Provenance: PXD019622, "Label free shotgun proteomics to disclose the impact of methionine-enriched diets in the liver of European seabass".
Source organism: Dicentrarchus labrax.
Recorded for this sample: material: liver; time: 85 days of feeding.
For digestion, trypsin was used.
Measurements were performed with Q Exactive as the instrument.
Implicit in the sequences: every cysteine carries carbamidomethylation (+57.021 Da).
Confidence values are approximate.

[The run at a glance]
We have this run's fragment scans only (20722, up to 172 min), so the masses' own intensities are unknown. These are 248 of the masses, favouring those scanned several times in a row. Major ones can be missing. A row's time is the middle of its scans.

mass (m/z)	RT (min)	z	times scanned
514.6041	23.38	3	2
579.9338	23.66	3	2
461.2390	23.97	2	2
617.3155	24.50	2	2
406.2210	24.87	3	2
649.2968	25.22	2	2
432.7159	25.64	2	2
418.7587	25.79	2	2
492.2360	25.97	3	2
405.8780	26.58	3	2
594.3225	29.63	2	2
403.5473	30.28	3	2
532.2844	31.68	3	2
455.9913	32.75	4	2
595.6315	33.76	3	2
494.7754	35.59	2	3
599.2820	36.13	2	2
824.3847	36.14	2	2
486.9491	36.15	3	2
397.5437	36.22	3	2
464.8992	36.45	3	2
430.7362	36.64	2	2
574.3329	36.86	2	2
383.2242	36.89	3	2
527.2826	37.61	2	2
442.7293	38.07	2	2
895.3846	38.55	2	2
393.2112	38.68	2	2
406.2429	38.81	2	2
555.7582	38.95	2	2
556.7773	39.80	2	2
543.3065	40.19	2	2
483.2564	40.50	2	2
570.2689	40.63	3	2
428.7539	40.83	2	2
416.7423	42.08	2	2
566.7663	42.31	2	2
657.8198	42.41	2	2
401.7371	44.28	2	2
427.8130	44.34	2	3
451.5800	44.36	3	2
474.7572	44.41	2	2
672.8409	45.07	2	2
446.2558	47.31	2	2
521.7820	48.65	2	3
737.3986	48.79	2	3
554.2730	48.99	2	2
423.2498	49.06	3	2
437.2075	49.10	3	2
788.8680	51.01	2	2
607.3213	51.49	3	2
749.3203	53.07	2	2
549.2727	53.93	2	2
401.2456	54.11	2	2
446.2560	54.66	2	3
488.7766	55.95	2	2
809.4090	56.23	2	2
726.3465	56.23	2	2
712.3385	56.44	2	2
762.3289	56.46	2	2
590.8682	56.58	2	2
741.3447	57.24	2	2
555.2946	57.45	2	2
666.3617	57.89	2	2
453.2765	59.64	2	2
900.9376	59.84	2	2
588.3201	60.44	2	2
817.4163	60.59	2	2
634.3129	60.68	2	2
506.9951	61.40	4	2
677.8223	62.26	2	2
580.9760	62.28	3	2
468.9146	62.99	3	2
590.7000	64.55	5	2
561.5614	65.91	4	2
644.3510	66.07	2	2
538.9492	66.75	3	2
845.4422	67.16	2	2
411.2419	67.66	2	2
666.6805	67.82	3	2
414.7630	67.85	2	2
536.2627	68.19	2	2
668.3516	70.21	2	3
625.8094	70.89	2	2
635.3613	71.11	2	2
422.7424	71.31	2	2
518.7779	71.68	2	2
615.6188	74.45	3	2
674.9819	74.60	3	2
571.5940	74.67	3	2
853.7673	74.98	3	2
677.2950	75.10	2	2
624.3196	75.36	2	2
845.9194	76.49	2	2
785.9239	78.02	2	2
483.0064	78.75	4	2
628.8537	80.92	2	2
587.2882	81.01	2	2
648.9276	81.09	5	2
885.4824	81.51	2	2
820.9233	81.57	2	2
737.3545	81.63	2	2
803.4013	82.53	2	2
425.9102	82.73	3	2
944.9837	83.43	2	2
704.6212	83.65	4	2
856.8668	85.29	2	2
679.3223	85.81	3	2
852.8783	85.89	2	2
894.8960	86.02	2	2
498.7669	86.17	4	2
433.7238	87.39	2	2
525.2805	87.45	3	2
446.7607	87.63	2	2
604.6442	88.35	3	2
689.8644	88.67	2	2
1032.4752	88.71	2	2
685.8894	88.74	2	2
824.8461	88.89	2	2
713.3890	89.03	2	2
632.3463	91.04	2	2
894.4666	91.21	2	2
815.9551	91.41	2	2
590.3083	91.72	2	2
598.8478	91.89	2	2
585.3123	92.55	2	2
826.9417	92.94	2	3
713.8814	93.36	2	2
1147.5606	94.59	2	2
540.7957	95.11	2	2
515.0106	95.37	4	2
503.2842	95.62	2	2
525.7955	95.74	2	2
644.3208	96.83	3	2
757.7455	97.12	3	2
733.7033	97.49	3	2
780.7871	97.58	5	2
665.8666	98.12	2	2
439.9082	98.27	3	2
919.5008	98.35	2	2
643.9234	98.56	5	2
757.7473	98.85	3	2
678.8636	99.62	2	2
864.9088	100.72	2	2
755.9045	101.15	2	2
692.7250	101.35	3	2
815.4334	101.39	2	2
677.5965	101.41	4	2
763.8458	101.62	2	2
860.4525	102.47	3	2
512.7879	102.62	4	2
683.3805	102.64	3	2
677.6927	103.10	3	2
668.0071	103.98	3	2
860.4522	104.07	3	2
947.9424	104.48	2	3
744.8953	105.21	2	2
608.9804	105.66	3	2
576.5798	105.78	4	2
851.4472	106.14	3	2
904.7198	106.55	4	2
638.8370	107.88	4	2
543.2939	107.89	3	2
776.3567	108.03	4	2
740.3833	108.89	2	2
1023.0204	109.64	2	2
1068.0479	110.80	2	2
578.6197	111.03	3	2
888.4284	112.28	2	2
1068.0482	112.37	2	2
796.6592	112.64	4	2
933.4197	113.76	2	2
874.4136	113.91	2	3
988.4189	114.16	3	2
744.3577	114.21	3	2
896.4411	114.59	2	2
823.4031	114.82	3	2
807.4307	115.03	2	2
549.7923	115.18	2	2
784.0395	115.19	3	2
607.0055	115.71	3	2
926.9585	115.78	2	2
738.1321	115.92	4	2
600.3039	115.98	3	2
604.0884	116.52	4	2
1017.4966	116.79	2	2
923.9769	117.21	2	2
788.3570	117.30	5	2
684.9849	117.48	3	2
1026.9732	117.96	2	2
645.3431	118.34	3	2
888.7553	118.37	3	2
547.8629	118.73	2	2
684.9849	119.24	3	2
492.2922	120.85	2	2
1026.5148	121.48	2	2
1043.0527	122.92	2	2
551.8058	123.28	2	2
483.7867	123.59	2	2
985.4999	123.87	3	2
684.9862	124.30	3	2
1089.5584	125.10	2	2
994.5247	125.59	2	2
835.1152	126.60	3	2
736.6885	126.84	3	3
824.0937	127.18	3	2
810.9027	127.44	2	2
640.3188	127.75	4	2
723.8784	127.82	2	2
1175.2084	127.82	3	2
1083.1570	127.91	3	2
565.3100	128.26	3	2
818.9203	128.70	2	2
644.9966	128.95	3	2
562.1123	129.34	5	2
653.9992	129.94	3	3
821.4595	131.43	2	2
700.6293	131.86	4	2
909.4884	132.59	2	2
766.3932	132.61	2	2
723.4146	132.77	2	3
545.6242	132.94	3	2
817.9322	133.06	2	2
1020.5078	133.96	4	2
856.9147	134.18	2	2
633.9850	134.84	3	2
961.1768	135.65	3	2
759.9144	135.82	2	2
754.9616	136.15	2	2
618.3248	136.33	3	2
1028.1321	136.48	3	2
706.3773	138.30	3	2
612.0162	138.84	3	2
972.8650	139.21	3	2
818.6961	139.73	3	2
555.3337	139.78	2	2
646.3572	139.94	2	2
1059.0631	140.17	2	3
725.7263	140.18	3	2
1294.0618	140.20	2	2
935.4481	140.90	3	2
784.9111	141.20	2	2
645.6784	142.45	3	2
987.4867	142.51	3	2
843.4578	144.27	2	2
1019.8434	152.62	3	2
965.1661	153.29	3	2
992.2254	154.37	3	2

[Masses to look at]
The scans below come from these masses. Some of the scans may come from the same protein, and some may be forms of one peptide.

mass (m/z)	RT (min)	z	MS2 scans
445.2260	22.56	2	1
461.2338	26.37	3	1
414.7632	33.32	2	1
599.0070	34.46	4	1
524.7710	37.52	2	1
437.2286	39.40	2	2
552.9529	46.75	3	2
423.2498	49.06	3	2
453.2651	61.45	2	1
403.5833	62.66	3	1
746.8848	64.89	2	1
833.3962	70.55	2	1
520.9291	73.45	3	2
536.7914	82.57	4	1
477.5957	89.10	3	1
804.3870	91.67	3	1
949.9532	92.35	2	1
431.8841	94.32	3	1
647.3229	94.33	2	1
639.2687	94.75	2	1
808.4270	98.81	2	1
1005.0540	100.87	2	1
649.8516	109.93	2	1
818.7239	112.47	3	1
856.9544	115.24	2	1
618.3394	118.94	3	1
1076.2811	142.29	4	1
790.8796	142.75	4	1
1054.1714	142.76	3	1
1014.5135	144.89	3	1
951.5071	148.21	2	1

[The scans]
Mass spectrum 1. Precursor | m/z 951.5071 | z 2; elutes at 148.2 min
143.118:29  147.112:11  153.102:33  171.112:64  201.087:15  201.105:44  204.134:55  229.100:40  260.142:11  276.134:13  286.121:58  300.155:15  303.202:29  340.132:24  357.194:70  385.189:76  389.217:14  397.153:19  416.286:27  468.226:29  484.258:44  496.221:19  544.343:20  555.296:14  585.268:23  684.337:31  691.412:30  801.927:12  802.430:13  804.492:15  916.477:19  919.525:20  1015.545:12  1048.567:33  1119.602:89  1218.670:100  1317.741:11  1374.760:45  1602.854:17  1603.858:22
Hits: {"VAEPMGVVAEDIFQLVGK": "99%"}
Source protein: N-acetylneuraminate-9-phosphate synthase (LOC127354883, A0A8C4GHR8)
Labelled peaks:
143.118: a2
147.112: y1
153.102: b2-H2O
171.112: b2
201.087: internal AE
201.105: internal PM-CO
204.134: y2
229.100: internal PM
276.134: internal FQ
286.121: internal PMG
300.155: b3
303.202: y3
385.189: internal PMGV
389.217: internal IFQ
416.286: y4
484.258: internal PMGVV
544.343: y5
555.296: internal PMGVVA
585.268: b6
684.337: b7
691.412: y6
801.927: y15++
802.430: y15++ 13C
804.492: y7
919.525: y8
1048.567: y9
1119.602: y10
1218.670: y11
1317.741: y12
1374.760: y13
1602.854: y15
1603.858: y15 13C

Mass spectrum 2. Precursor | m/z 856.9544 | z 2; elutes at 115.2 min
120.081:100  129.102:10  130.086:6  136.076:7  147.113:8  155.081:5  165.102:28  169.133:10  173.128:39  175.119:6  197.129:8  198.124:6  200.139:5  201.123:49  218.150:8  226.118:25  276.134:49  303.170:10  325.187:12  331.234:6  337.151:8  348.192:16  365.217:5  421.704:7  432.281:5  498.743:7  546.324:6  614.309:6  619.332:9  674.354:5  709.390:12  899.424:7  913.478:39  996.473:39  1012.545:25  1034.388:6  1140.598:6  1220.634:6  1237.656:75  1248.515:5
Hits: {"SLFQPQVGFYNTLAK": "99%"}
Source protein: Protein transport protein Sec24C (sec24c, A0A8C4IK23)
Labelled peaks:
120.081: Imm-F
129.102: y1-H2O
130.086: y1-NH3
136.076: Imm-Y
147.113: y1
173.128: a2
198.124: internal QP-CO
200.139: y2-H2O
201.123: b2
218.150: y2
226.118: internal QP
276.134: internal FQ
325.187: internal PQV
331.234: y3
348.192: b3
432.281: y4
546.324: y5
619.332: y11++
674.354: y12-H2O++
709.390: y6
913.478: y8
1012.545: y9
1140.598: y10
1220.634: y11-NH3
1237.656: y11

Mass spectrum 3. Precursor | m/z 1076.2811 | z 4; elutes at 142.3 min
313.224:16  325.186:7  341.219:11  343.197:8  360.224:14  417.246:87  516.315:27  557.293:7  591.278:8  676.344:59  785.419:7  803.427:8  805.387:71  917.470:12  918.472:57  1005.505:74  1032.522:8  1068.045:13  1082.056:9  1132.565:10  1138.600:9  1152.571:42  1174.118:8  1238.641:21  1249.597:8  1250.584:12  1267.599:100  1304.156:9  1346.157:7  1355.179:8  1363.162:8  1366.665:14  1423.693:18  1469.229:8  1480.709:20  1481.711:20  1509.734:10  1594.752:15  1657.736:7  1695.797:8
Hits: {"VLGATDFVNPKDHDKPISEVLAEMTNGGVDFSLECVGNVK": "99%"}
Source protein: Enoyl reductase (ER) domain-containing protein (LOC127357745, A0A8P4K828)
Labelled peaks:
313.224: a4
341.219: b4
343.197: y3-NH3
360.224: y3
417.246: y4
516.315: y5
557.293: b6
676.344: y6
785.419: b8-H2O
803.427: b8
805.387: y7
917.470: b9
918.472: y8
1005.505: y9
1032.522: b19++
1082.056: b20++
1138.600: b21++
1152.571: y10
1174.118: b22++
1238.641: b23++
1249.597: y11-H2O
1267.599: y11
1304.156: b24++
1366.665: y12
1423.693: y13
1480.709: y14
1481.711: y14 13C
1509.734: b14
1594.752: y15
1695.797: y16

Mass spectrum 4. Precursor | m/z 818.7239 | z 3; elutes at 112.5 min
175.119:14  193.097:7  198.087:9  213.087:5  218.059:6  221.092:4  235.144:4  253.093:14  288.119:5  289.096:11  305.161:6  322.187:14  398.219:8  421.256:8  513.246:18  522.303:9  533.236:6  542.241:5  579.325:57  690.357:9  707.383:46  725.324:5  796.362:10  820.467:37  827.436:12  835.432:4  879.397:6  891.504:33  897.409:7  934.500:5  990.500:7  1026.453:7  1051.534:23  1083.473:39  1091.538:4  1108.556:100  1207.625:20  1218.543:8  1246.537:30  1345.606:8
Hits: {"FLHDPDATEGYVGCALQGTVFR picked at isotope +1": "99%"}
Source protein: Methanethiol oxidase (selenbp1, A0A8C4DN00)
Labelled peaks:
175.119: y1
193.097: internal GY-CO
213.087: internal DP
218.059: internal GC
221.092: internal GY
253.093: internal HD
288.119: internal DAT
289.096: internal GCA
305.161: y2-NH3
322.187: y2
398.219: b3
421.256: y3
513.246: b4
522.303: y4
533.236: b10-H2O++
542.241: b10++
579.325: y5
690.357: y6-NH3
707.383: y6
725.324: b6
796.362: b7
820.467: y7
879.397: b8-H2O
891.504: y8
897.409: b8
1026.453: b9
1051.534: y9
1083.473: b10
1091.538: y10-NH3
1108.556: y10
1207.625: y11
1218.543: a11
1246.537: b11
1345.606: b12

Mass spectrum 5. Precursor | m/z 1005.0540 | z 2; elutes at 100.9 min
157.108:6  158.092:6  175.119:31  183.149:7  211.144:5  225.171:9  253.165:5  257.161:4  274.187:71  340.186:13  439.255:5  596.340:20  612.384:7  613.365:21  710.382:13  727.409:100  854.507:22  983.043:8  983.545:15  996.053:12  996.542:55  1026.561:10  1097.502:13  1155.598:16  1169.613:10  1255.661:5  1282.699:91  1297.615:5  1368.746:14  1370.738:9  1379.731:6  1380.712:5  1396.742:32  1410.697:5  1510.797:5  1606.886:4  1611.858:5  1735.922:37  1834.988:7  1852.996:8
Hits: {"RLQTLDLGEEGAIPLEVR": "99%"}
Source protein: Methanethiol oxidase (selenbp1, A0A8C4DN00)
Labelled peaks:
157.108: y1-H2O
158.092: y1-NH3
175.119: y1
183.149: internal IP-CO
211.144: internal IP
253.165: b2-NH3
257.161: y2-NH3
274.187: y2
340.186: internal PLE
439.255: internal PLEV
596.340: y5-NH3
612.384: b5
613.365: y5
710.382: b6-NH3
727.409: b6
854.507: y8
983.545: y9
996.053: parent-H2O++
996.542: parent-NH3++
1026.561: b9
1155.598: b10
1169.613: y11
1282.699: y12
1368.746: a13
1396.742: b13
1510.797: y14
1606.886: b15
1611.858: y15
1735.922: b16
1834.988: b17
1852.996: y17

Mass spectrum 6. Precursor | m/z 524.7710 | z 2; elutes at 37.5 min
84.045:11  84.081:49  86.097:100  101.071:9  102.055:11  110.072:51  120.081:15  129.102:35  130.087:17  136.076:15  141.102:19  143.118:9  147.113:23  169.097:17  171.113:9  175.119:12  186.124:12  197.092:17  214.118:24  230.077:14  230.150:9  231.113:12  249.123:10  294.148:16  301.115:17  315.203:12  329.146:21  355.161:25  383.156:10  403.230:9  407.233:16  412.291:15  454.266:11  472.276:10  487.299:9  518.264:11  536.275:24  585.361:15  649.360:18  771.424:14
Hits: {"VNDAIELM(+15.99)K": "99%"}
Source protein: Enoyl reductase (ER) domain-containing protein (LOC127357745, A0A8P4K828)
Labelled peaks:
84.045: Imm-E-H2O
84.081: Imm-K-NH3
86.097: Imm-L/I
102.055: Imm-E
129.102: y1-H2O
130.087: y1-NH3
147.113: y1
186.124: a2
197.092: b2-NH3
214.118: b2
230.077: internal ND
230.150: y2-CH4SO
294.148: y2
301.115: internal NDA
329.146: b3
383.156: b4-NH3
407.233: y3
472.276: y4-CH4SO
518.264: y4-H2O
536.275: y4
585.361: y5-CH4SO
649.360: y5
771.424: y7-CH4SO

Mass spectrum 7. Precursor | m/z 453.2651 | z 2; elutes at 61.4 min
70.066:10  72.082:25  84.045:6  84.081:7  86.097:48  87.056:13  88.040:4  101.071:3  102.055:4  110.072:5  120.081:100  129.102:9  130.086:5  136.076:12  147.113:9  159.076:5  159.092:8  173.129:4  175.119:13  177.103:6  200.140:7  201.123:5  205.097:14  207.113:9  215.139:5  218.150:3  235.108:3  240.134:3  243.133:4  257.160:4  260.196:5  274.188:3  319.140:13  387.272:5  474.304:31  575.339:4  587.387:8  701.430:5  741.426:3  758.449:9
Hits: {"FGNISIVR": "99%"}
Source protein: Splicing factor 3B subunit 3 (sf3b3, A0A8C4EUA8)
Labelled peaks:
72.082: Imm-V
86.097: Imm-L/I
87.056: Imm-N
120.081: Imm-F
173.129: internal IS-CO
175.119: y1
177.103: a2
201.123: internal IS
205.097: b2
257.160: y2-NH3
274.188: y2
319.140: b3
387.272: y3
474.304: y4
587.387: y5
701.430: y6
741.426: y7-NH3
758.449: y7

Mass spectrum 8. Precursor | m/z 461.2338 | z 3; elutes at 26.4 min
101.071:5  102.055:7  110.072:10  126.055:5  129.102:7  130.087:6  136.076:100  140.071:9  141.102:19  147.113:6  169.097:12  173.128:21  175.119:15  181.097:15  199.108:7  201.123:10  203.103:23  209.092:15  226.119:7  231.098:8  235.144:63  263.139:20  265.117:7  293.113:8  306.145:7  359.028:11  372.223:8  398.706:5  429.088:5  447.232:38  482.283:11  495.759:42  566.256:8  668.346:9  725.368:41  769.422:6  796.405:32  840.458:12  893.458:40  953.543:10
Hits: {"VYEPPAGGEGHLR": "99%"}
Source protein: Tumor necrosis factor ligand superfamily member 10 (A0A8C4H9Z6)
Labelled peaks:
102.055: Imm-E
110.072: Imm-H
136.076: Imm-Y
141.102: internal PA-CO
169.097: internal PA
175.119: y1
226.119: internal PAG
235.144: a2
263.139: b2
265.117: internal YE-CO
293.113: internal YE
398.706: y8++
447.232: y9++
482.283: y4
495.759: y10++
668.346: y6
725.368: y7
796.405: y8
893.458: y9

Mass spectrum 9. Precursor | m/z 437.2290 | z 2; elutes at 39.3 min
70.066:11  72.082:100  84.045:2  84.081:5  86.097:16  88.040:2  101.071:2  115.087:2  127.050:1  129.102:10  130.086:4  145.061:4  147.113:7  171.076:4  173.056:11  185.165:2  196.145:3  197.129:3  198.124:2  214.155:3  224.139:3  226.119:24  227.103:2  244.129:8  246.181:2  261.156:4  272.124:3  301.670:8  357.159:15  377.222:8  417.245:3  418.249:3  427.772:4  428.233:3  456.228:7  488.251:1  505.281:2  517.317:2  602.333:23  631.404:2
Hits: {"DGVPQMVK": "99%"}
Source protein: Enoyl reductase (ER) domain-containing protein (LOC127357745, A0A8P4K828)
Labelled peaks:
70.066: Imm-P
72.082: Imm-V
84.045: Imm-Q-NH3
84.081: Imm-K-NH3
88.040: a1
101.071: Imm-Q
129.102: y1-H2O
130.086: y1-NH3
145.061: a2
147.113: y1
173.056: b2
197.129: internal VP
198.124: internal PQ-CO
226.119: internal PQ
244.129: a3
246.181: y2
272.124: b3
301.670: y5++
357.159: internal PQM
377.222: y3
456.228: internal VPQM
488.251: y4-NH3
505.281: y4
602.333: y5

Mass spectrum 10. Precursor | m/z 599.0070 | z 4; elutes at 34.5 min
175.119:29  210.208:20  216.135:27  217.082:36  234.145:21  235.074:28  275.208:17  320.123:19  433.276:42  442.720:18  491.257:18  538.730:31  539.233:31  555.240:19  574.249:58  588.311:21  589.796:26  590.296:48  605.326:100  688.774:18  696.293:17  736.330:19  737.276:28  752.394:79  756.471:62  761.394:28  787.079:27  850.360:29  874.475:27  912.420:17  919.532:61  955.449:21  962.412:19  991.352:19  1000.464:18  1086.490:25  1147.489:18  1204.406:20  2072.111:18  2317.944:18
Hits: {"DELHHSGWNACSSCFGDASKK": "90%"}
Source protein: Methanethiol oxidase (selenbp1, A0A8C4DN00)
Labelled peaks:
217.082: a2
275.208: y2
320.123: internal FGD
433.276: y4
538.730: b9++
539.233: b9++ 13C
574.249: b10++
605.326: y6
688.774: b12-H2O++
752.394: y7
912.420: y8
962.412: b8
1086.490: y10
1147.489: b10

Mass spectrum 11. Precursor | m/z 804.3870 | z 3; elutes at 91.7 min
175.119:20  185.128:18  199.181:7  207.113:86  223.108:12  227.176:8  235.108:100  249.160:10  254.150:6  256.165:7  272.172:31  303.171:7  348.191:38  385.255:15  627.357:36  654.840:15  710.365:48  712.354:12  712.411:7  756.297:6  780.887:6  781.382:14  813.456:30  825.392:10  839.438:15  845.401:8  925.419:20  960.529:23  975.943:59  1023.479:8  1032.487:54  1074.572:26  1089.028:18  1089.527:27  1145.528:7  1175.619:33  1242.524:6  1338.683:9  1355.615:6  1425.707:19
Hits: {"AYILTCEHDVLRDDGLMYAR": "99%"}
Source protein: Tumor necrosis factor ligand superfamily member 10 (A0A8C4H9Z6)
Labelled peaks:
175.119: y1
199.181: internal IL-CO
207.113: a2
227.176: internal IL
235.108: b2
348.191: b3
654.840: y11++
710.365: y6
712.354: y12++
780.887: y13++
825.392: y7
845.401: y14++
925.419: y15++
975.943: y16++
1023.479: y17-H2O++
1032.487: y17++
1089.028: y18++
1089.527: y18++ 13C

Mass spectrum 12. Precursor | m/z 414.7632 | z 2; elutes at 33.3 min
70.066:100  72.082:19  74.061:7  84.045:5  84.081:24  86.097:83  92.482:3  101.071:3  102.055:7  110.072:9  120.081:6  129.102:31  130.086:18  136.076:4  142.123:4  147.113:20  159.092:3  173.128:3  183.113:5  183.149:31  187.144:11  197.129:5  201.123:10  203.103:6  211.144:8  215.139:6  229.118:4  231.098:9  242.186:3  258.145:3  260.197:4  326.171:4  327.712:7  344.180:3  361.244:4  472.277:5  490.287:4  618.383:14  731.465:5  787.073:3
Hits: {"KIPETIK": "98%"}
Source protein: Exocyst complex component Sec8 (exoc4, A0A8C4I468)
Labelled peaks:
70.066: Imm-P
74.061: Imm-T
84.045: Imm-E-H2O
84.081: Imm-K-NH3
86.097: Imm-L/I
102.055: Imm-E
129.102: y1-H2O
130.086: y1-NH3
147.113: y1
183.149: internal IP-CO
187.144: internal TI-CO
197.129: internal TI-H2O
203.103: internal ET-CO
211.144: internal IP
215.139: internal TI
231.098: internal ET
242.186: b2
260.197: y2
326.171: internal ETI-H2O
344.180: internal ETI
361.244: y3
472.277: y4-H2O
490.287: y4

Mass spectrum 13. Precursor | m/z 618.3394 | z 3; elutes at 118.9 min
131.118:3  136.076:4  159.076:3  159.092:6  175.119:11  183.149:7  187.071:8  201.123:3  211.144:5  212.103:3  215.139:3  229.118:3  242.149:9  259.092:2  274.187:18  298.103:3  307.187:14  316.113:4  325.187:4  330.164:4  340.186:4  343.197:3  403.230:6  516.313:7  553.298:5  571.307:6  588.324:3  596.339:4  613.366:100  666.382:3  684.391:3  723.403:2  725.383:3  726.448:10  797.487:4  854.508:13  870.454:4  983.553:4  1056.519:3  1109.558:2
Against scan 5, this peptide measures about 156.10 Da lighter. Shared peaks include scan 5's y1, y2, y5, y8 and y9. Moved by the same mass: scan 5's b6 to 571.307 (b5 here), b9 to 870.454 (b8 here).
Hits: {"LQTLDLGEEGAIPLEVR": "99%"}
Source protein: Methanethiol oxidase (selenbp1, A0A8C4DN00)
Labelled peaks:
159.076: internal GE-CO
175.119: y1
183.149: internal IP-CO
187.071: internal GE
201.123: internal LD-CO
211.144: internal IP
215.139: internal TL
229.118: internal LD
242.149: b2
259.092: internal EE
274.187: y2
298.103: internal GEE-H2O
307.187: y5++
316.113: internal GEE
325.187: b3-H2O
330.164: internal TLD
340.186: internal PLE
343.197: b3
403.230: y3
516.313: y4
553.298: b5-H2O
571.307: b5
596.339: y5-NH3
613.366: y5
666.382: b6-H2O
684.391: b6
723.403: b7-H2O
726.448: y6
797.487: y7
854.508: y8
870.454: b8
983.553: y9
1056.519: b10

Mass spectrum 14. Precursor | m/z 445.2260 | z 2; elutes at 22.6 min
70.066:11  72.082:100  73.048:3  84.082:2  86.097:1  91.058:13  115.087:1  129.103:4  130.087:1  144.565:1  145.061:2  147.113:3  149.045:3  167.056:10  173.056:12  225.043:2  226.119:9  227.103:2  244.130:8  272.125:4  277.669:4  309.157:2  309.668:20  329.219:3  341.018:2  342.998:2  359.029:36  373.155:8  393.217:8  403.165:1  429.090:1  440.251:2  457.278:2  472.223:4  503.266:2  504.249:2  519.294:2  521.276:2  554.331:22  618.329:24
Against scan 9, the neutral mass is about 15.99 Da heavier. The peaks in common include that scan's b2, b3 and y1. Moved by the same mass, divided by the ion's charge: scan 9's y3 to 393.217, y4 to 521.276, y5 to 618.329, y5++ to 309.668.
Hits: {"DGVPQM(+15.99)VK": "99%"}
Source protein: Enoyl reductase (ER) domain-containing protein (LOC127357745, A0A8P4K828)
Labelled peaks:
70.066: Imm-P
72.082: Imm-V
84.082: Imm-K-NH3
129.103: y1-H2O
130.087: y1-NH3
145.061: a2
147.113: y1
173.056: b2
226.119: internal PQ
244.130: a3
272.125: b3
277.669: y5-CH4SO++
309.668: y5++
329.219: y3-CH4SO
373.155: internal PQM(+15.99)
393.217: y3
457.278: y4-CH4SO
472.223: internal VPQM(+15.99)
503.266: y4-H2O
504.249: y4-NH3
521.276: y4
554.331: y5-CH4SO
618.329: y5

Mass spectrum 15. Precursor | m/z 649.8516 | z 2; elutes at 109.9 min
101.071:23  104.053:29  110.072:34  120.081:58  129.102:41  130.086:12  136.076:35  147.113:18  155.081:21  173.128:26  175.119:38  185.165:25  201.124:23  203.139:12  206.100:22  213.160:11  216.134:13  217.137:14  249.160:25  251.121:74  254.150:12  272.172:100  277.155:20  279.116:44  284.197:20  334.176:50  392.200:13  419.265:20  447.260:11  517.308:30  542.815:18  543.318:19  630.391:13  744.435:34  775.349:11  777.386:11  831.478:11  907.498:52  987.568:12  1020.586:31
Hits: {"MFLYNITLQR": "99%"}
Source protein: Splicing factor 3B subunit 3 (sf3b3, A0A8C4EUA8)
Labelled peaks:
101.071: Imm-Q
104.053: Imm-M
120.081: Imm-F
136.076: Imm-Y
175.119: y1
249.160: internal LY-CO
251.121: a2
277.155: internal LY
279.116: b2
392.200: b3
517.308: y4
630.391: y5
744.435: y6
907.498: y7
1020.586: y8

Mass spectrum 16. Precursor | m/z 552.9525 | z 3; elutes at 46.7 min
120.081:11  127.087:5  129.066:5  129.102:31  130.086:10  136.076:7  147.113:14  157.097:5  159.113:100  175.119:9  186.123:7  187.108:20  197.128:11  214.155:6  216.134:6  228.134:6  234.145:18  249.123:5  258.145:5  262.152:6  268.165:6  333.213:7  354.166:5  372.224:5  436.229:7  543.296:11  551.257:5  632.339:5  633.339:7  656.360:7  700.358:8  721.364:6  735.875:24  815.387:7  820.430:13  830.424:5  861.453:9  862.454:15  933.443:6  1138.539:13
Hits: {"SVAEELDRTPPEVSK": "90%"}
Source protein: Splicing factor 3B subunit 3 (sf3b3, A0A8C4EUA8)
Labelled peaks:
129.102: y1-H2O
130.086: y1-NH3
147.113: y1
159.113: a2
187.108: b2
216.134: y2-H2O
234.145: y2
258.145: b3
333.213: y3
656.360: y6
700.358: y12++
735.875: y13++

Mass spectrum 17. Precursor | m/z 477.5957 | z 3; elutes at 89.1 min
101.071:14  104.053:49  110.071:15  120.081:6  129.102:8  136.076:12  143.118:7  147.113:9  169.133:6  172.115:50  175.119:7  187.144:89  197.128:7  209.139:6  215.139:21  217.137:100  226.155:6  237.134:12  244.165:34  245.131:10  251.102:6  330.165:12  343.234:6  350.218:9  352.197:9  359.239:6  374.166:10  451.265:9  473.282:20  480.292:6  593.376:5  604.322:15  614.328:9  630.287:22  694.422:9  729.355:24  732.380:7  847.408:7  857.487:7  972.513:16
Hits: {"MITLDYTIHVPK": "99%"}
Source protein: Glycine N-methyltransferase (gnmt, A0A8P4JUS2)
Labelled peaks:
104.053: Imm-M
110.071: Imm-H
129.102: y1-H2O
136.076: Imm-Y
147.113: y1
169.133: internal VP-CO
187.144: internal IT-CO
197.128: internal VP
209.139: internal HV-CO
215.139: internal IT
217.137: a2
226.155: y2-H2O
237.134: internal HV
244.165: y2
245.131: b2
330.165: internal TLD
343.234: y3
350.218: internal IHV
352.197: internal TIH
451.265: internal TIHV
480.292: y4
593.376: y5
694.422: y6
857.487: y7
972.513: y8

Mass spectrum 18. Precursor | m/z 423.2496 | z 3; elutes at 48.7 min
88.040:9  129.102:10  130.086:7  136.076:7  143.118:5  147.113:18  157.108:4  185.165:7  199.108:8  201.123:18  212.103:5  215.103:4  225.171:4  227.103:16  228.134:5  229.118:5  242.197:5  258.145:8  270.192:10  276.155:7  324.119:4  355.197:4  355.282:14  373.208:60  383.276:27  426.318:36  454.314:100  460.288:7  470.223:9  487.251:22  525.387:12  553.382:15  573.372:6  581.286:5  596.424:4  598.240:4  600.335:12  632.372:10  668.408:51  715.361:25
Hits: {"RIIAVDINPEK": "99%"}
Source protein: Enoyl reductase (ER) domain-containing protein (LOC127357745, A0A8P4K828)
Labelled peaks:
88.040: Imm-D
129.102: y1-H2O
130.086: y1-NH3
147.113: y1
199.108: internal PE-CO
201.123: internal DI-CO
212.103: internal NP
215.103: internal VD
227.103: internal PE
228.134: internal IN
229.118: internal DI
242.197: a2
258.145: y2-H2O
270.192: b2
276.155: y2
355.197: y3-H2O
355.282: a3
373.208: y3
383.276: b3
426.318: a4
454.314: b4
470.223: y4-NH3
487.251: y4
525.387: a5
553.382: b5
600.335: y5
668.408: b6
715.361: y6

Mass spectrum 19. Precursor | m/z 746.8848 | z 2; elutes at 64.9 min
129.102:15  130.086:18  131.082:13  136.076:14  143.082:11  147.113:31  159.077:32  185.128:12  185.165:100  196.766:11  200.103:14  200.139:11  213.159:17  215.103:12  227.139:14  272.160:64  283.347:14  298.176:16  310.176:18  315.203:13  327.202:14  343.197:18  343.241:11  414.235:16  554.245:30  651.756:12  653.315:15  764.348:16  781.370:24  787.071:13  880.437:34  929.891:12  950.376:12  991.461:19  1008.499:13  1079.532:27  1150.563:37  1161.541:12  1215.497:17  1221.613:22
Hits: {"SALAAAQVQVDEYK": "99%"}
Source protein: Golgi integral membrane protein 4 (golim4a, A0A8C4DGI1)
Labelled peaks:
129.102: y1-H2O
130.086: y1-NH3
131.082: a2
136.076: Imm-Y
143.082: internal AA
147.113: y1
159.077: b2
185.128: internal AL
200.103: internal AQ
215.103: internal VD
272.160: b3
310.176: y2
315.203: a4
327.202: internal VQV
343.197: b4
414.235: b5
554.245: y4
653.315: y5
764.348: y6-NH3
781.370: y6
880.437: y7
1008.499: y8
1079.532: y9
1150.563: y10
1221.613: y11

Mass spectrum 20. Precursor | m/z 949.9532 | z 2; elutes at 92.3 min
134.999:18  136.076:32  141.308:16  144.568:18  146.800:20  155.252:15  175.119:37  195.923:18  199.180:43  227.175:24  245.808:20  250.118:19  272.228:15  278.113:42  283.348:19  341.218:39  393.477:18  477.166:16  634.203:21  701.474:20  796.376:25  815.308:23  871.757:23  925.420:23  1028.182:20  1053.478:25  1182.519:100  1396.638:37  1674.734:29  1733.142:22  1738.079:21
Hits: {"IINYNVEQECNSFLR": "99%"}
Source protein: WASH complex subunit 5 (washc5, A0A8C4I8G4)
Labelled peaks:
136.076: Imm-Y
175.119: y1
199.180: a2
227.175: b2
250.118: internal NY-CO
278.113: internal NY
341.218: b3
796.376: y6
925.420: y7
1053.478: y8
1182.519: y9

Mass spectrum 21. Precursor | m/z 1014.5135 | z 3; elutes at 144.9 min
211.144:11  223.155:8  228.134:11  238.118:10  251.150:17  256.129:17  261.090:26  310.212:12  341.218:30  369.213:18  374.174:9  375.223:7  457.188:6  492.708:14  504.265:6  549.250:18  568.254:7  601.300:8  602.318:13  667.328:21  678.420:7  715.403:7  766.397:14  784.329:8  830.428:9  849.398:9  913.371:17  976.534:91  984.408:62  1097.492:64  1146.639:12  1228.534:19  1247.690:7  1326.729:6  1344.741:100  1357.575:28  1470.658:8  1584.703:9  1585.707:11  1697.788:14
Hits: {"HLEGMSEEAIMELNLPTGIPIVYELDK": "99%"}
Source protein: Phosphoglycerate mutase (pgam1b, A0A8C4NP48)
Labelled peaks:
211.144: internal LP
223.155: a2
228.134: internal LN
238.118: internal PTG-H2O
251.150: b2
256.129: internal PTG
261.090: internal ME
310.212: internal PIV
341.218: internal LNL
369.213: internal LPTG
374.174: internal IME
375.223: y3
457.188: b8++
492.708: b9++
504.265: y4
549.250: b10++
568.254: b5
602.318: internal PIVYE
667.328: y5
715.403: internal PIVYEL
766.397: y6
784.329: b7
849.398: b15++
913.371: b8
976.534: y8
984.408: b9
1097.492: b10
1146.639: y10
1228.534: b11
1247.690: y11
1326.729: y12-H2O
1344.741: y12
1357.575: b12
1470.658: b13
1584.703: b14
1585.707: b14 13C
1697.788: b15

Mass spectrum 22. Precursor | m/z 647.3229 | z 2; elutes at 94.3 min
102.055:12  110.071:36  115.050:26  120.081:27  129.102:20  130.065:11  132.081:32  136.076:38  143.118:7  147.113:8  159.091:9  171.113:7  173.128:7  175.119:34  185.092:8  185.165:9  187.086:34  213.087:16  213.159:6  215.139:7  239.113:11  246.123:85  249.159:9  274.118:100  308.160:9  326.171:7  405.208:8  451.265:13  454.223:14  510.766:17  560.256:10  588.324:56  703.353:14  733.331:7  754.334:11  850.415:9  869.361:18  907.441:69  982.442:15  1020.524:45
Hits: {"SWLGFDHYIR": "99%"}
Source protein: Tumor necrosis factor ligand superfamily member 10 (A0A8C4H9Z6)
Labelled peaks:
110.071: Imm-H
120.081: Imm-F
136.076: Imm-Y
143.118: internal LG-CO
159.091: Imm-W
171.113: internal LG
175.119: y1
246.123: a2
274.118: b2
451.265: y3
454.223: y7++
510.766: y8++
588.324: y4
703.353: y5
850.415: y6
907.441: y7
1020.524: y8

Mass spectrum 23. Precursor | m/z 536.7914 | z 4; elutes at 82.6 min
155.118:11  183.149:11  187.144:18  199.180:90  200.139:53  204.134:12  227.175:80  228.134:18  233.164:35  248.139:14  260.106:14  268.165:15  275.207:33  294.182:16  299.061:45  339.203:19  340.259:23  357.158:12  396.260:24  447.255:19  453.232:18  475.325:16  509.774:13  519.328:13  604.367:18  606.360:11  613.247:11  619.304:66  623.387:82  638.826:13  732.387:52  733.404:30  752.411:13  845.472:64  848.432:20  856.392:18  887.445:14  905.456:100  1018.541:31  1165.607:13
Hits: {"NLKPLGPMQFLGDEETVKK": "99%"}
Source protein: Phosphoglycerate mutase (pgam1b, A0A8C4NP48)
Labelled peaks:
200.139: a2
228.134: b2
260.106: internal MQ
268.165: internal PLG
275.207: y2
339.203: b3-NH3
357.158: internal PMQ
396.260: internal KPLG
453.232: y8++
475.325: y4
509.774: y9++
604.367: y5
606.360: b6-NH3
623.387: b6
638.826: y11-NH3++
733.404: y6
848.432: y7
887.445: y8-H2O
905.456: y8
1018.541: y9
1165.607: y10

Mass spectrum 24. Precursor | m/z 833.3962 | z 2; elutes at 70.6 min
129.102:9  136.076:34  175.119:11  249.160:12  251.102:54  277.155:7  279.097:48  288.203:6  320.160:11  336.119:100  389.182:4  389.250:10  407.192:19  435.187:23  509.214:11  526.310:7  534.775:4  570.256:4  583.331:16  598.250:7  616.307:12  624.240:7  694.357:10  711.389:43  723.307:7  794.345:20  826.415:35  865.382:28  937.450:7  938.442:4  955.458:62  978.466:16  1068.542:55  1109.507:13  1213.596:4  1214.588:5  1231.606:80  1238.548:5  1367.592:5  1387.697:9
Hits: {"DYGVYLEDQGHTLR": "99%"}
Source protein: thioredoxin-dependent peroxiredoxin (prdx4, A0A8J9RLU6)
Labelled peaks:
136.076: Imm-Y
175.119: y1
249.160: internal YL-CO
251.102: a2
277.155: internal YL
279.097: b2
288.203: y2
320.160: internal YGV
336.119: b3
389.250: y3
407.192: a4
435.187: b4
526.310: y4
534.775: y9++
570.256: a5
583.331: y5
598.250: b5
616.307: y10++
694.357: y12++
711.389: y6
826.415: y7
937.450: y8-H2O
955.458: y8
1068.542: y9
1213.596: y10-H2O
1214.588: y10-NH3
1231.606: y10
1387.697: y12
Probable co-eluting peptide: ATQEEMLAAVDSCSR [z=2] - y4 509.214, y5 624.240, y6 723.307, y7 794.345, y8 865.382, y9 978.466, y10 1109.507, y11 1238.548, y12 1367.592

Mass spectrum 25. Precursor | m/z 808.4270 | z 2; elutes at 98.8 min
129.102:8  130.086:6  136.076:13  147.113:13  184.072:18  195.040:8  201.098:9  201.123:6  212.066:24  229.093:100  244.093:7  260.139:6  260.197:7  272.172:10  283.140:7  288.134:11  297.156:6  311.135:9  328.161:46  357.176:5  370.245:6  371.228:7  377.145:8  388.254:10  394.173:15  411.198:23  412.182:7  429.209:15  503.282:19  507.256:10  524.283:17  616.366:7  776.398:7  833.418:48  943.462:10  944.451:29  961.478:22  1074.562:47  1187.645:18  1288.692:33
Hits: {"NNVTLLQGCIDQLK": "99%"}
Source protein: Sorting nexin 5 (A0A8C4DFI5)
Labelled peaks:
129.102: y1-H2O
130.086: y1-NH3
147.113: y1
201.098: a2
201.123: internal VT
212.066: b2-NH3
229.093: b2
244.093: internal DQ
260.197: y2
311.135: b3-NH3
328.161: b3
357.176: internal IDQ
370.245: y3-H2O
371.228: y3-NH3
388.254: y3
411.198: b4-H2O
412.182: b4-NH3
429.209: b4
503.282: y4
524.283: b5-H2O
616.366: y5
776.398: y6
833.418: y7
943.462: y8-H2O
944.451: y8-NH3
961.478: y8
1074.562: y9
1187.645: y10
1288.692: y11

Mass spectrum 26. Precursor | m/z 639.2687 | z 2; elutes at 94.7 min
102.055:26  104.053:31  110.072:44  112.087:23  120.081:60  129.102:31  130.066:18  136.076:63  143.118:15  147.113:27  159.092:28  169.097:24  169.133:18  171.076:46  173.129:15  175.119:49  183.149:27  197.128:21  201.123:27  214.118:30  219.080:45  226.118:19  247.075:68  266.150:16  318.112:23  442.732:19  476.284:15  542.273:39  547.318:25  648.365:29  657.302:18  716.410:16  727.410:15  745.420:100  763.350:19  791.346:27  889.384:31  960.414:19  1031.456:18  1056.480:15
Hits: {"DMAATMDGFYR": "99%"}
Source protein: WASH complex subunit 5 (washc5, A0A8C4I8G4)
Labelled peaks:
104.053: Imm-M
112.087: Imm-R-NH3
120.081: Imm-F
136.076: Imm-Y
175.119: y1
219.080: a2
247.075: b2
318.112: b3
542.273: y4
657.302: y5
889.384: y7
960.414: y8
1031.456: y9

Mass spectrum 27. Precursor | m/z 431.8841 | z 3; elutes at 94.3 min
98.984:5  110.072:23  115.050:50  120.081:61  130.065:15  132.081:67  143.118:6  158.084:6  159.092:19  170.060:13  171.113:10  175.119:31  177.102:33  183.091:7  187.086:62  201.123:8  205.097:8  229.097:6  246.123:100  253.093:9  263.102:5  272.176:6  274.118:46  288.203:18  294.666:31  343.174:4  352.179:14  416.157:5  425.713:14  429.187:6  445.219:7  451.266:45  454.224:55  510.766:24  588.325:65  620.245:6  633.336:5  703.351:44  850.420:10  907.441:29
Same neutral mass as scan 22, at another charge and at about the same time. Shared peaks include that scan's y1, y3, y4, y5, y6, y7, y7++ and y8++.
Hits: {"SWLGFDHYIR": "99%"}
Source protein: Tumor necrosis factor ligand superfamily member 10 (A0A8C4H9Z6)
Labelled peaks:
110.072: Imm-H
120.081: Imm-F
143.118: internal LG-CO
159.092: Imm-W
171.113: internal LG
175.119: y1
177.102: internal GF-CO
205.097: internal GF
246.123: a2
253.093: internal DH
263.102: internal FD
274.118: b2
288.203: y2
294.666: y4++
343.174: y5-H2O++
352.179: y5++
416.157: internal DHY
425.713: y6++
445.219: y7-H2O++
451.266: y3
454.224: y7++
510.766: y8++
588.325: y4
703.351: y5
850.420: y6
907.441: y7

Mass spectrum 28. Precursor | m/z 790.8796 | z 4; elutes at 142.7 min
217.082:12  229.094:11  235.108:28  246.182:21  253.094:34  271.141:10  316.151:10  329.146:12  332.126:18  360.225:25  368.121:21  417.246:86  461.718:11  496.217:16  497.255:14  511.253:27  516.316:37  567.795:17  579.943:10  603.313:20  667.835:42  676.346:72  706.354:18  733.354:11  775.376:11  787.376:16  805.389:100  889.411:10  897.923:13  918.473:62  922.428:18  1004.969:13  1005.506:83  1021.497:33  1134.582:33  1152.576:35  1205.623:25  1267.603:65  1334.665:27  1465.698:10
Against scan 3, this peptide measures about 1141.61 Da lighter. The peaks in common include scan 3's y4, y5, y6, y7, y8, y9, y10 and y11. Shifted by that mass, divided by the ion's charge: scan 3's b14 to 368.121 (b3 here), b19++ to 461.718 (b8++ here), b20++ to 511.253 (b9++ here), b21++ to 567.795 (b10++ here), b22++ to 603.313 (b11++ here).
Hits: {"DHDKPISEVLAEMTNGGVDFSLECVGNVK": "99%"}
Source protein: Enoyl reductase (ER) domain-containing protein (LOC127357745, A0A8P4K828)
Labelled peaks:
217.082: internal SE
229.094: internal NGG
235.108: internal FS
246.182: y2
253.094: b2
271.141: internal VGN
316.151: internal SEV
329.146: internal GGVD
332.126: internal AEM
360.225: y3
368.121: b3
417.246: y4
461.718: b8++
496.217: b4
511.253: b9++
516.316: y5
567.795: b10++
579.943: b16+++
603.313: b11++
667.835: b12++
676.346: y6
706.354: b6
733.354: b13++
775.376: b7-H2O
787.376: y7-H2O
805.389: y7
889.411: b17-NH3++
897.923: b17++
918.473: y8
922.428: b8
1004.969: b19++
1005.506: y9
1021.497: b9
1134.582: b10
1152.576: y10
1205.623: b11
1267.603: y11
1334.665: b12
1465.698: b13

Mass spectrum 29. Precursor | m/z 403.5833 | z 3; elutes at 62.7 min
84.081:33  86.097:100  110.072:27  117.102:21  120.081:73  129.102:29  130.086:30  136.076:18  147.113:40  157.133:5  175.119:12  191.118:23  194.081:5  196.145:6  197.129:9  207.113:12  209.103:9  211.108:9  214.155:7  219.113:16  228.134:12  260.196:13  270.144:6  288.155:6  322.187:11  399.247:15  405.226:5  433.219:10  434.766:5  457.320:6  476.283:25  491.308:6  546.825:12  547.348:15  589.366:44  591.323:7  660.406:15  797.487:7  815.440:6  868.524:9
Hits: {"VQIAHISSLIK": "99%"}
Source protein: PCI domain-containing protein (LOC127355769, A0A8P4K7M0)
Labelled peaks:
84.081: Imm-K-NH3
86.097: Imm-L/I
110.072: Imm-H
129.102: y1-H2O
130.086: y1-NH3
147.113: y1
209.103: internal AH
211.108: b2-NH3
228.134: b2
260.196: y2
270.144: internal ISS-H2O
288.155: internal ISS
322.187: internal IAH
399.247: y7++
434.766: y8++
491.308: y9++
546.825: y10-NH3++
547.348: y5
797.487: y7
868.524: y8

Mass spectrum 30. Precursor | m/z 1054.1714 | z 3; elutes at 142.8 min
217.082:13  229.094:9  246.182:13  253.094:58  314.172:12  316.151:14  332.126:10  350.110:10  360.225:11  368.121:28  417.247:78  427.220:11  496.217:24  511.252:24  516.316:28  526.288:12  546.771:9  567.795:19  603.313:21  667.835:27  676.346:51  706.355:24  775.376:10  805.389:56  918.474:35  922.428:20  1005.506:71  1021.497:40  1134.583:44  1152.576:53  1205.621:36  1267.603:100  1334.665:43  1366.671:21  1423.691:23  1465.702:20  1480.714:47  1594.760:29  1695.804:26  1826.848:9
The same neutral mass as scan 28, at another charge and at about the same time. Shared peaks include scan 28's y4, y5, y6, y7, y8, y9, y10 and y11.
Hits: {"DHDKPISEVLAEMTNGGVDFSLECVGNVK": "99%"}
Source protein: Enoyl reductase (ER) domain-containing protein (LOC127357745, A0A8P4K828)
Labelled peaks:
217.082: internal SE
229.094: internal NGG
246.182: y2
253.094: b2
314.172: internal LAE
316.151: internal SEV
332.126: internal AEM
350.110: b3-H2O
360.225: y3
368.121: b3
417.247: y4
427.220: internal PISE
496.217: b4
511.252: b9++
516.316: y5
526.288: internal PISEV
567.795: b10++
603.313: b11++
667.835: b12++
676.346: y6
706.355: b6
775.376: b7-H2O
805.389: y7
918.474: y8
922.428: b8
1005.506: y9
1021.497: b9
1134.583: b10
1152.576: y10
1205.621: b11
1267.603: y11
1334.665: b12
1366.671: y12
1423.691: y13
1465.702: b13
1480.714: y14
1594.760: y15
1695.804: y16
1826.848: y17

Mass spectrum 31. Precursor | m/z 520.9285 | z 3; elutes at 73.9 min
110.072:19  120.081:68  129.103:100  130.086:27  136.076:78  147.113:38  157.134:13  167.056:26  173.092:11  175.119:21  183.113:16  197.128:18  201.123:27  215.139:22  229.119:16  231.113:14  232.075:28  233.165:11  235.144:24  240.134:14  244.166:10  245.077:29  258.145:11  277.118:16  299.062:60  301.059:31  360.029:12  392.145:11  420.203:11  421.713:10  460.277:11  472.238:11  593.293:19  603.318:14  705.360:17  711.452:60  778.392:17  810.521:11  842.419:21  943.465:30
Hits: {"LDEFITHNMALEK": "99%"}
Source protein: Enoyl reductase (ER) domain-containing protein (LOC127357745, A0A8P4K828)
Labelled peaks:
110.072: Imm-H
120.081: Imm-F
129.103: y1-H2O
130.086: y1-NH3
147.113: y1
201.123: a2
229.119: b2
258.145: y2-H2O
392.145: internal DEF
421.713: y7++
460.277: y4
472.238: y8++
705.360: y6
842.419: y7
943.465: y8

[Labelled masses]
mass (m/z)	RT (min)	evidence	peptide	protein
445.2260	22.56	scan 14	DGVPQM(+15.99)VK	Enoyl reductase (ER) domain-containing protein (A0A8P4K828)
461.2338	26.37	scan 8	VYEPPAGGEGHLR	Tumor necrosis factor ligand superfamily member 10 (A0A8C4H9Z6)
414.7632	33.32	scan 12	KIPETIK	exoc4
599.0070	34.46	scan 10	DELHHSGWNACSSCFGDASKK	selenbp1
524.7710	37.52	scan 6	VNDAIELM(+15.99)K	Enoyl reductase (ER) domain-containing protein (A0A8P4K828)
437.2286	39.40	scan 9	DGVPQMVK	Enoyl reductase (ER) domain-containing protein (A0A8P4K828)
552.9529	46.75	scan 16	SVAEELDRTPPEVSK	sf3b3
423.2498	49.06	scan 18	RIIAVDINPEK	Enoyl reductase (ER) domain-containing protein (A0A8P4K828)
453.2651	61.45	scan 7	FGNISIVR	sf3b3
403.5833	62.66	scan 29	VQIAHISSLIK	PCI domain-containing protein (A0A8P4K7M0)
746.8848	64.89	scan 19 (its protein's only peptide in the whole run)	SALAAAQVQVDEYK	golim4a (rests on one peptide)
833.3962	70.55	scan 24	DYGVYLEDQGHTLR	prdx4
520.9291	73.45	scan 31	LDEFITHNMALEK	Enoyl reductase (ER) domain-containing protein (A0A8P4K828)
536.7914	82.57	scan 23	NLKPLGPMQFLGDEETVKK	pgam1b
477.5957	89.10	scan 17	MITLDYTIHVPK	gnmt
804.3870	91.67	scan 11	AYILTCEHDVLRDDGLMYAR	Tumor necrosis factor ligand superfamily member 10 (A0A8C4H9Z6)
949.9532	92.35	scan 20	IINYNVEQECNSFLR	washc5
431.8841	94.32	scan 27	SWLGFDHYIR	Tumor necrosis factor ligand superfamily member 10 (A0A8C4H9Z6)
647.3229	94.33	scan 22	SWLGFDHYIR	Tumor necrosis factor ligand superfamily member 10 (A0A8C4H9Z6)
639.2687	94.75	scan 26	DMAATMDGFYR	washc5
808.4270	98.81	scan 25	NNVTLLQGCIDQLK	Sorting nexin 5 (A0A8C4DFI5)
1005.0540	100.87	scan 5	RLQTLDLGEEGAIPLEVR	selenbp1
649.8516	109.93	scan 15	MFLYNITLQR	sf3b3
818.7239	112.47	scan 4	FLHDPDATEGYVGCALQGTVFR picked at isotope +1	selenbp1
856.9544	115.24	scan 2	SLFQPQVGFYNTLAK	sec24c
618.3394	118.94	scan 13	LQTLDLGEEGAIPLEVR	selenbp1
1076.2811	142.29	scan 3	VLGATDFVNPKDHDKPISEVLAEMTNGGVDFSLECVGNVK	Enoyl reductase (ER) domain-containing protein (A0A8P4K828)
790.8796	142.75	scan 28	DHDKPISEVLAEMTNGGVDFSLECVGNVK	Enoyl reductase (ER) domain-containing protein (A0A8P4K828)
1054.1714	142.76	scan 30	DHDKPISEVLAEMTNGGVDFSLECVGNVK	Enoyl reductase (ER) domain-containing protein (A0A8P4K828)
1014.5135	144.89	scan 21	HLEGMSEEAIMELNLPTGIPIVYELDK	pgam1b
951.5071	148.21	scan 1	VAEPMGVVAEDIFQLVGK	N-acetylneuraminate-9-phosphate synthase (A0A8C4GHR8)

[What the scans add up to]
- Scans 3, 6, 9, 14, 18, 28, 30 and 31: 6 peptides of Enoyl reductase (ER) domain-containing protein (LOC127357745, A0A8P4K828). These scans cover residues 220-230, 236-275, 327-334 and 343-364 of its 378 residues.
- Scans 4, 5, 10 and 13: 4 peptides of Methanethiol oxidase (selenbp1, A0A8C4DN00). These scans cover residues 85-105 and 253-292 of its 488 residues.
- Scans 7, 15 and 16: 3 peptides of Splicing factor 3B subunit 3 (sf3b3, A0A8C4EUA8). These scans cover residues 1-10, 1050-1057 and 1192-1206 of its 1217 residues.
- Scans 8, 11, 22 and 27: 3 peptides of Tumor necrosis factor ligand superfamily member 10 (A0A8C4H9Z6). These scans cover residues 50-59, 99-111 and 346-365 of its 738 residues.
- Scans 20 and 26: 2 peptides of WASH complex subunit 5 (washc5, A0A8C4I8G4). These scans cover residues 743-753 and 777-791 of its 1159 residues.
- Scans 21 and 23: 2 peptides of Phosphoglycerate mutase (pgam1b, A0A8C4NP48). These scans cover residues 196-241 of its 254 residues.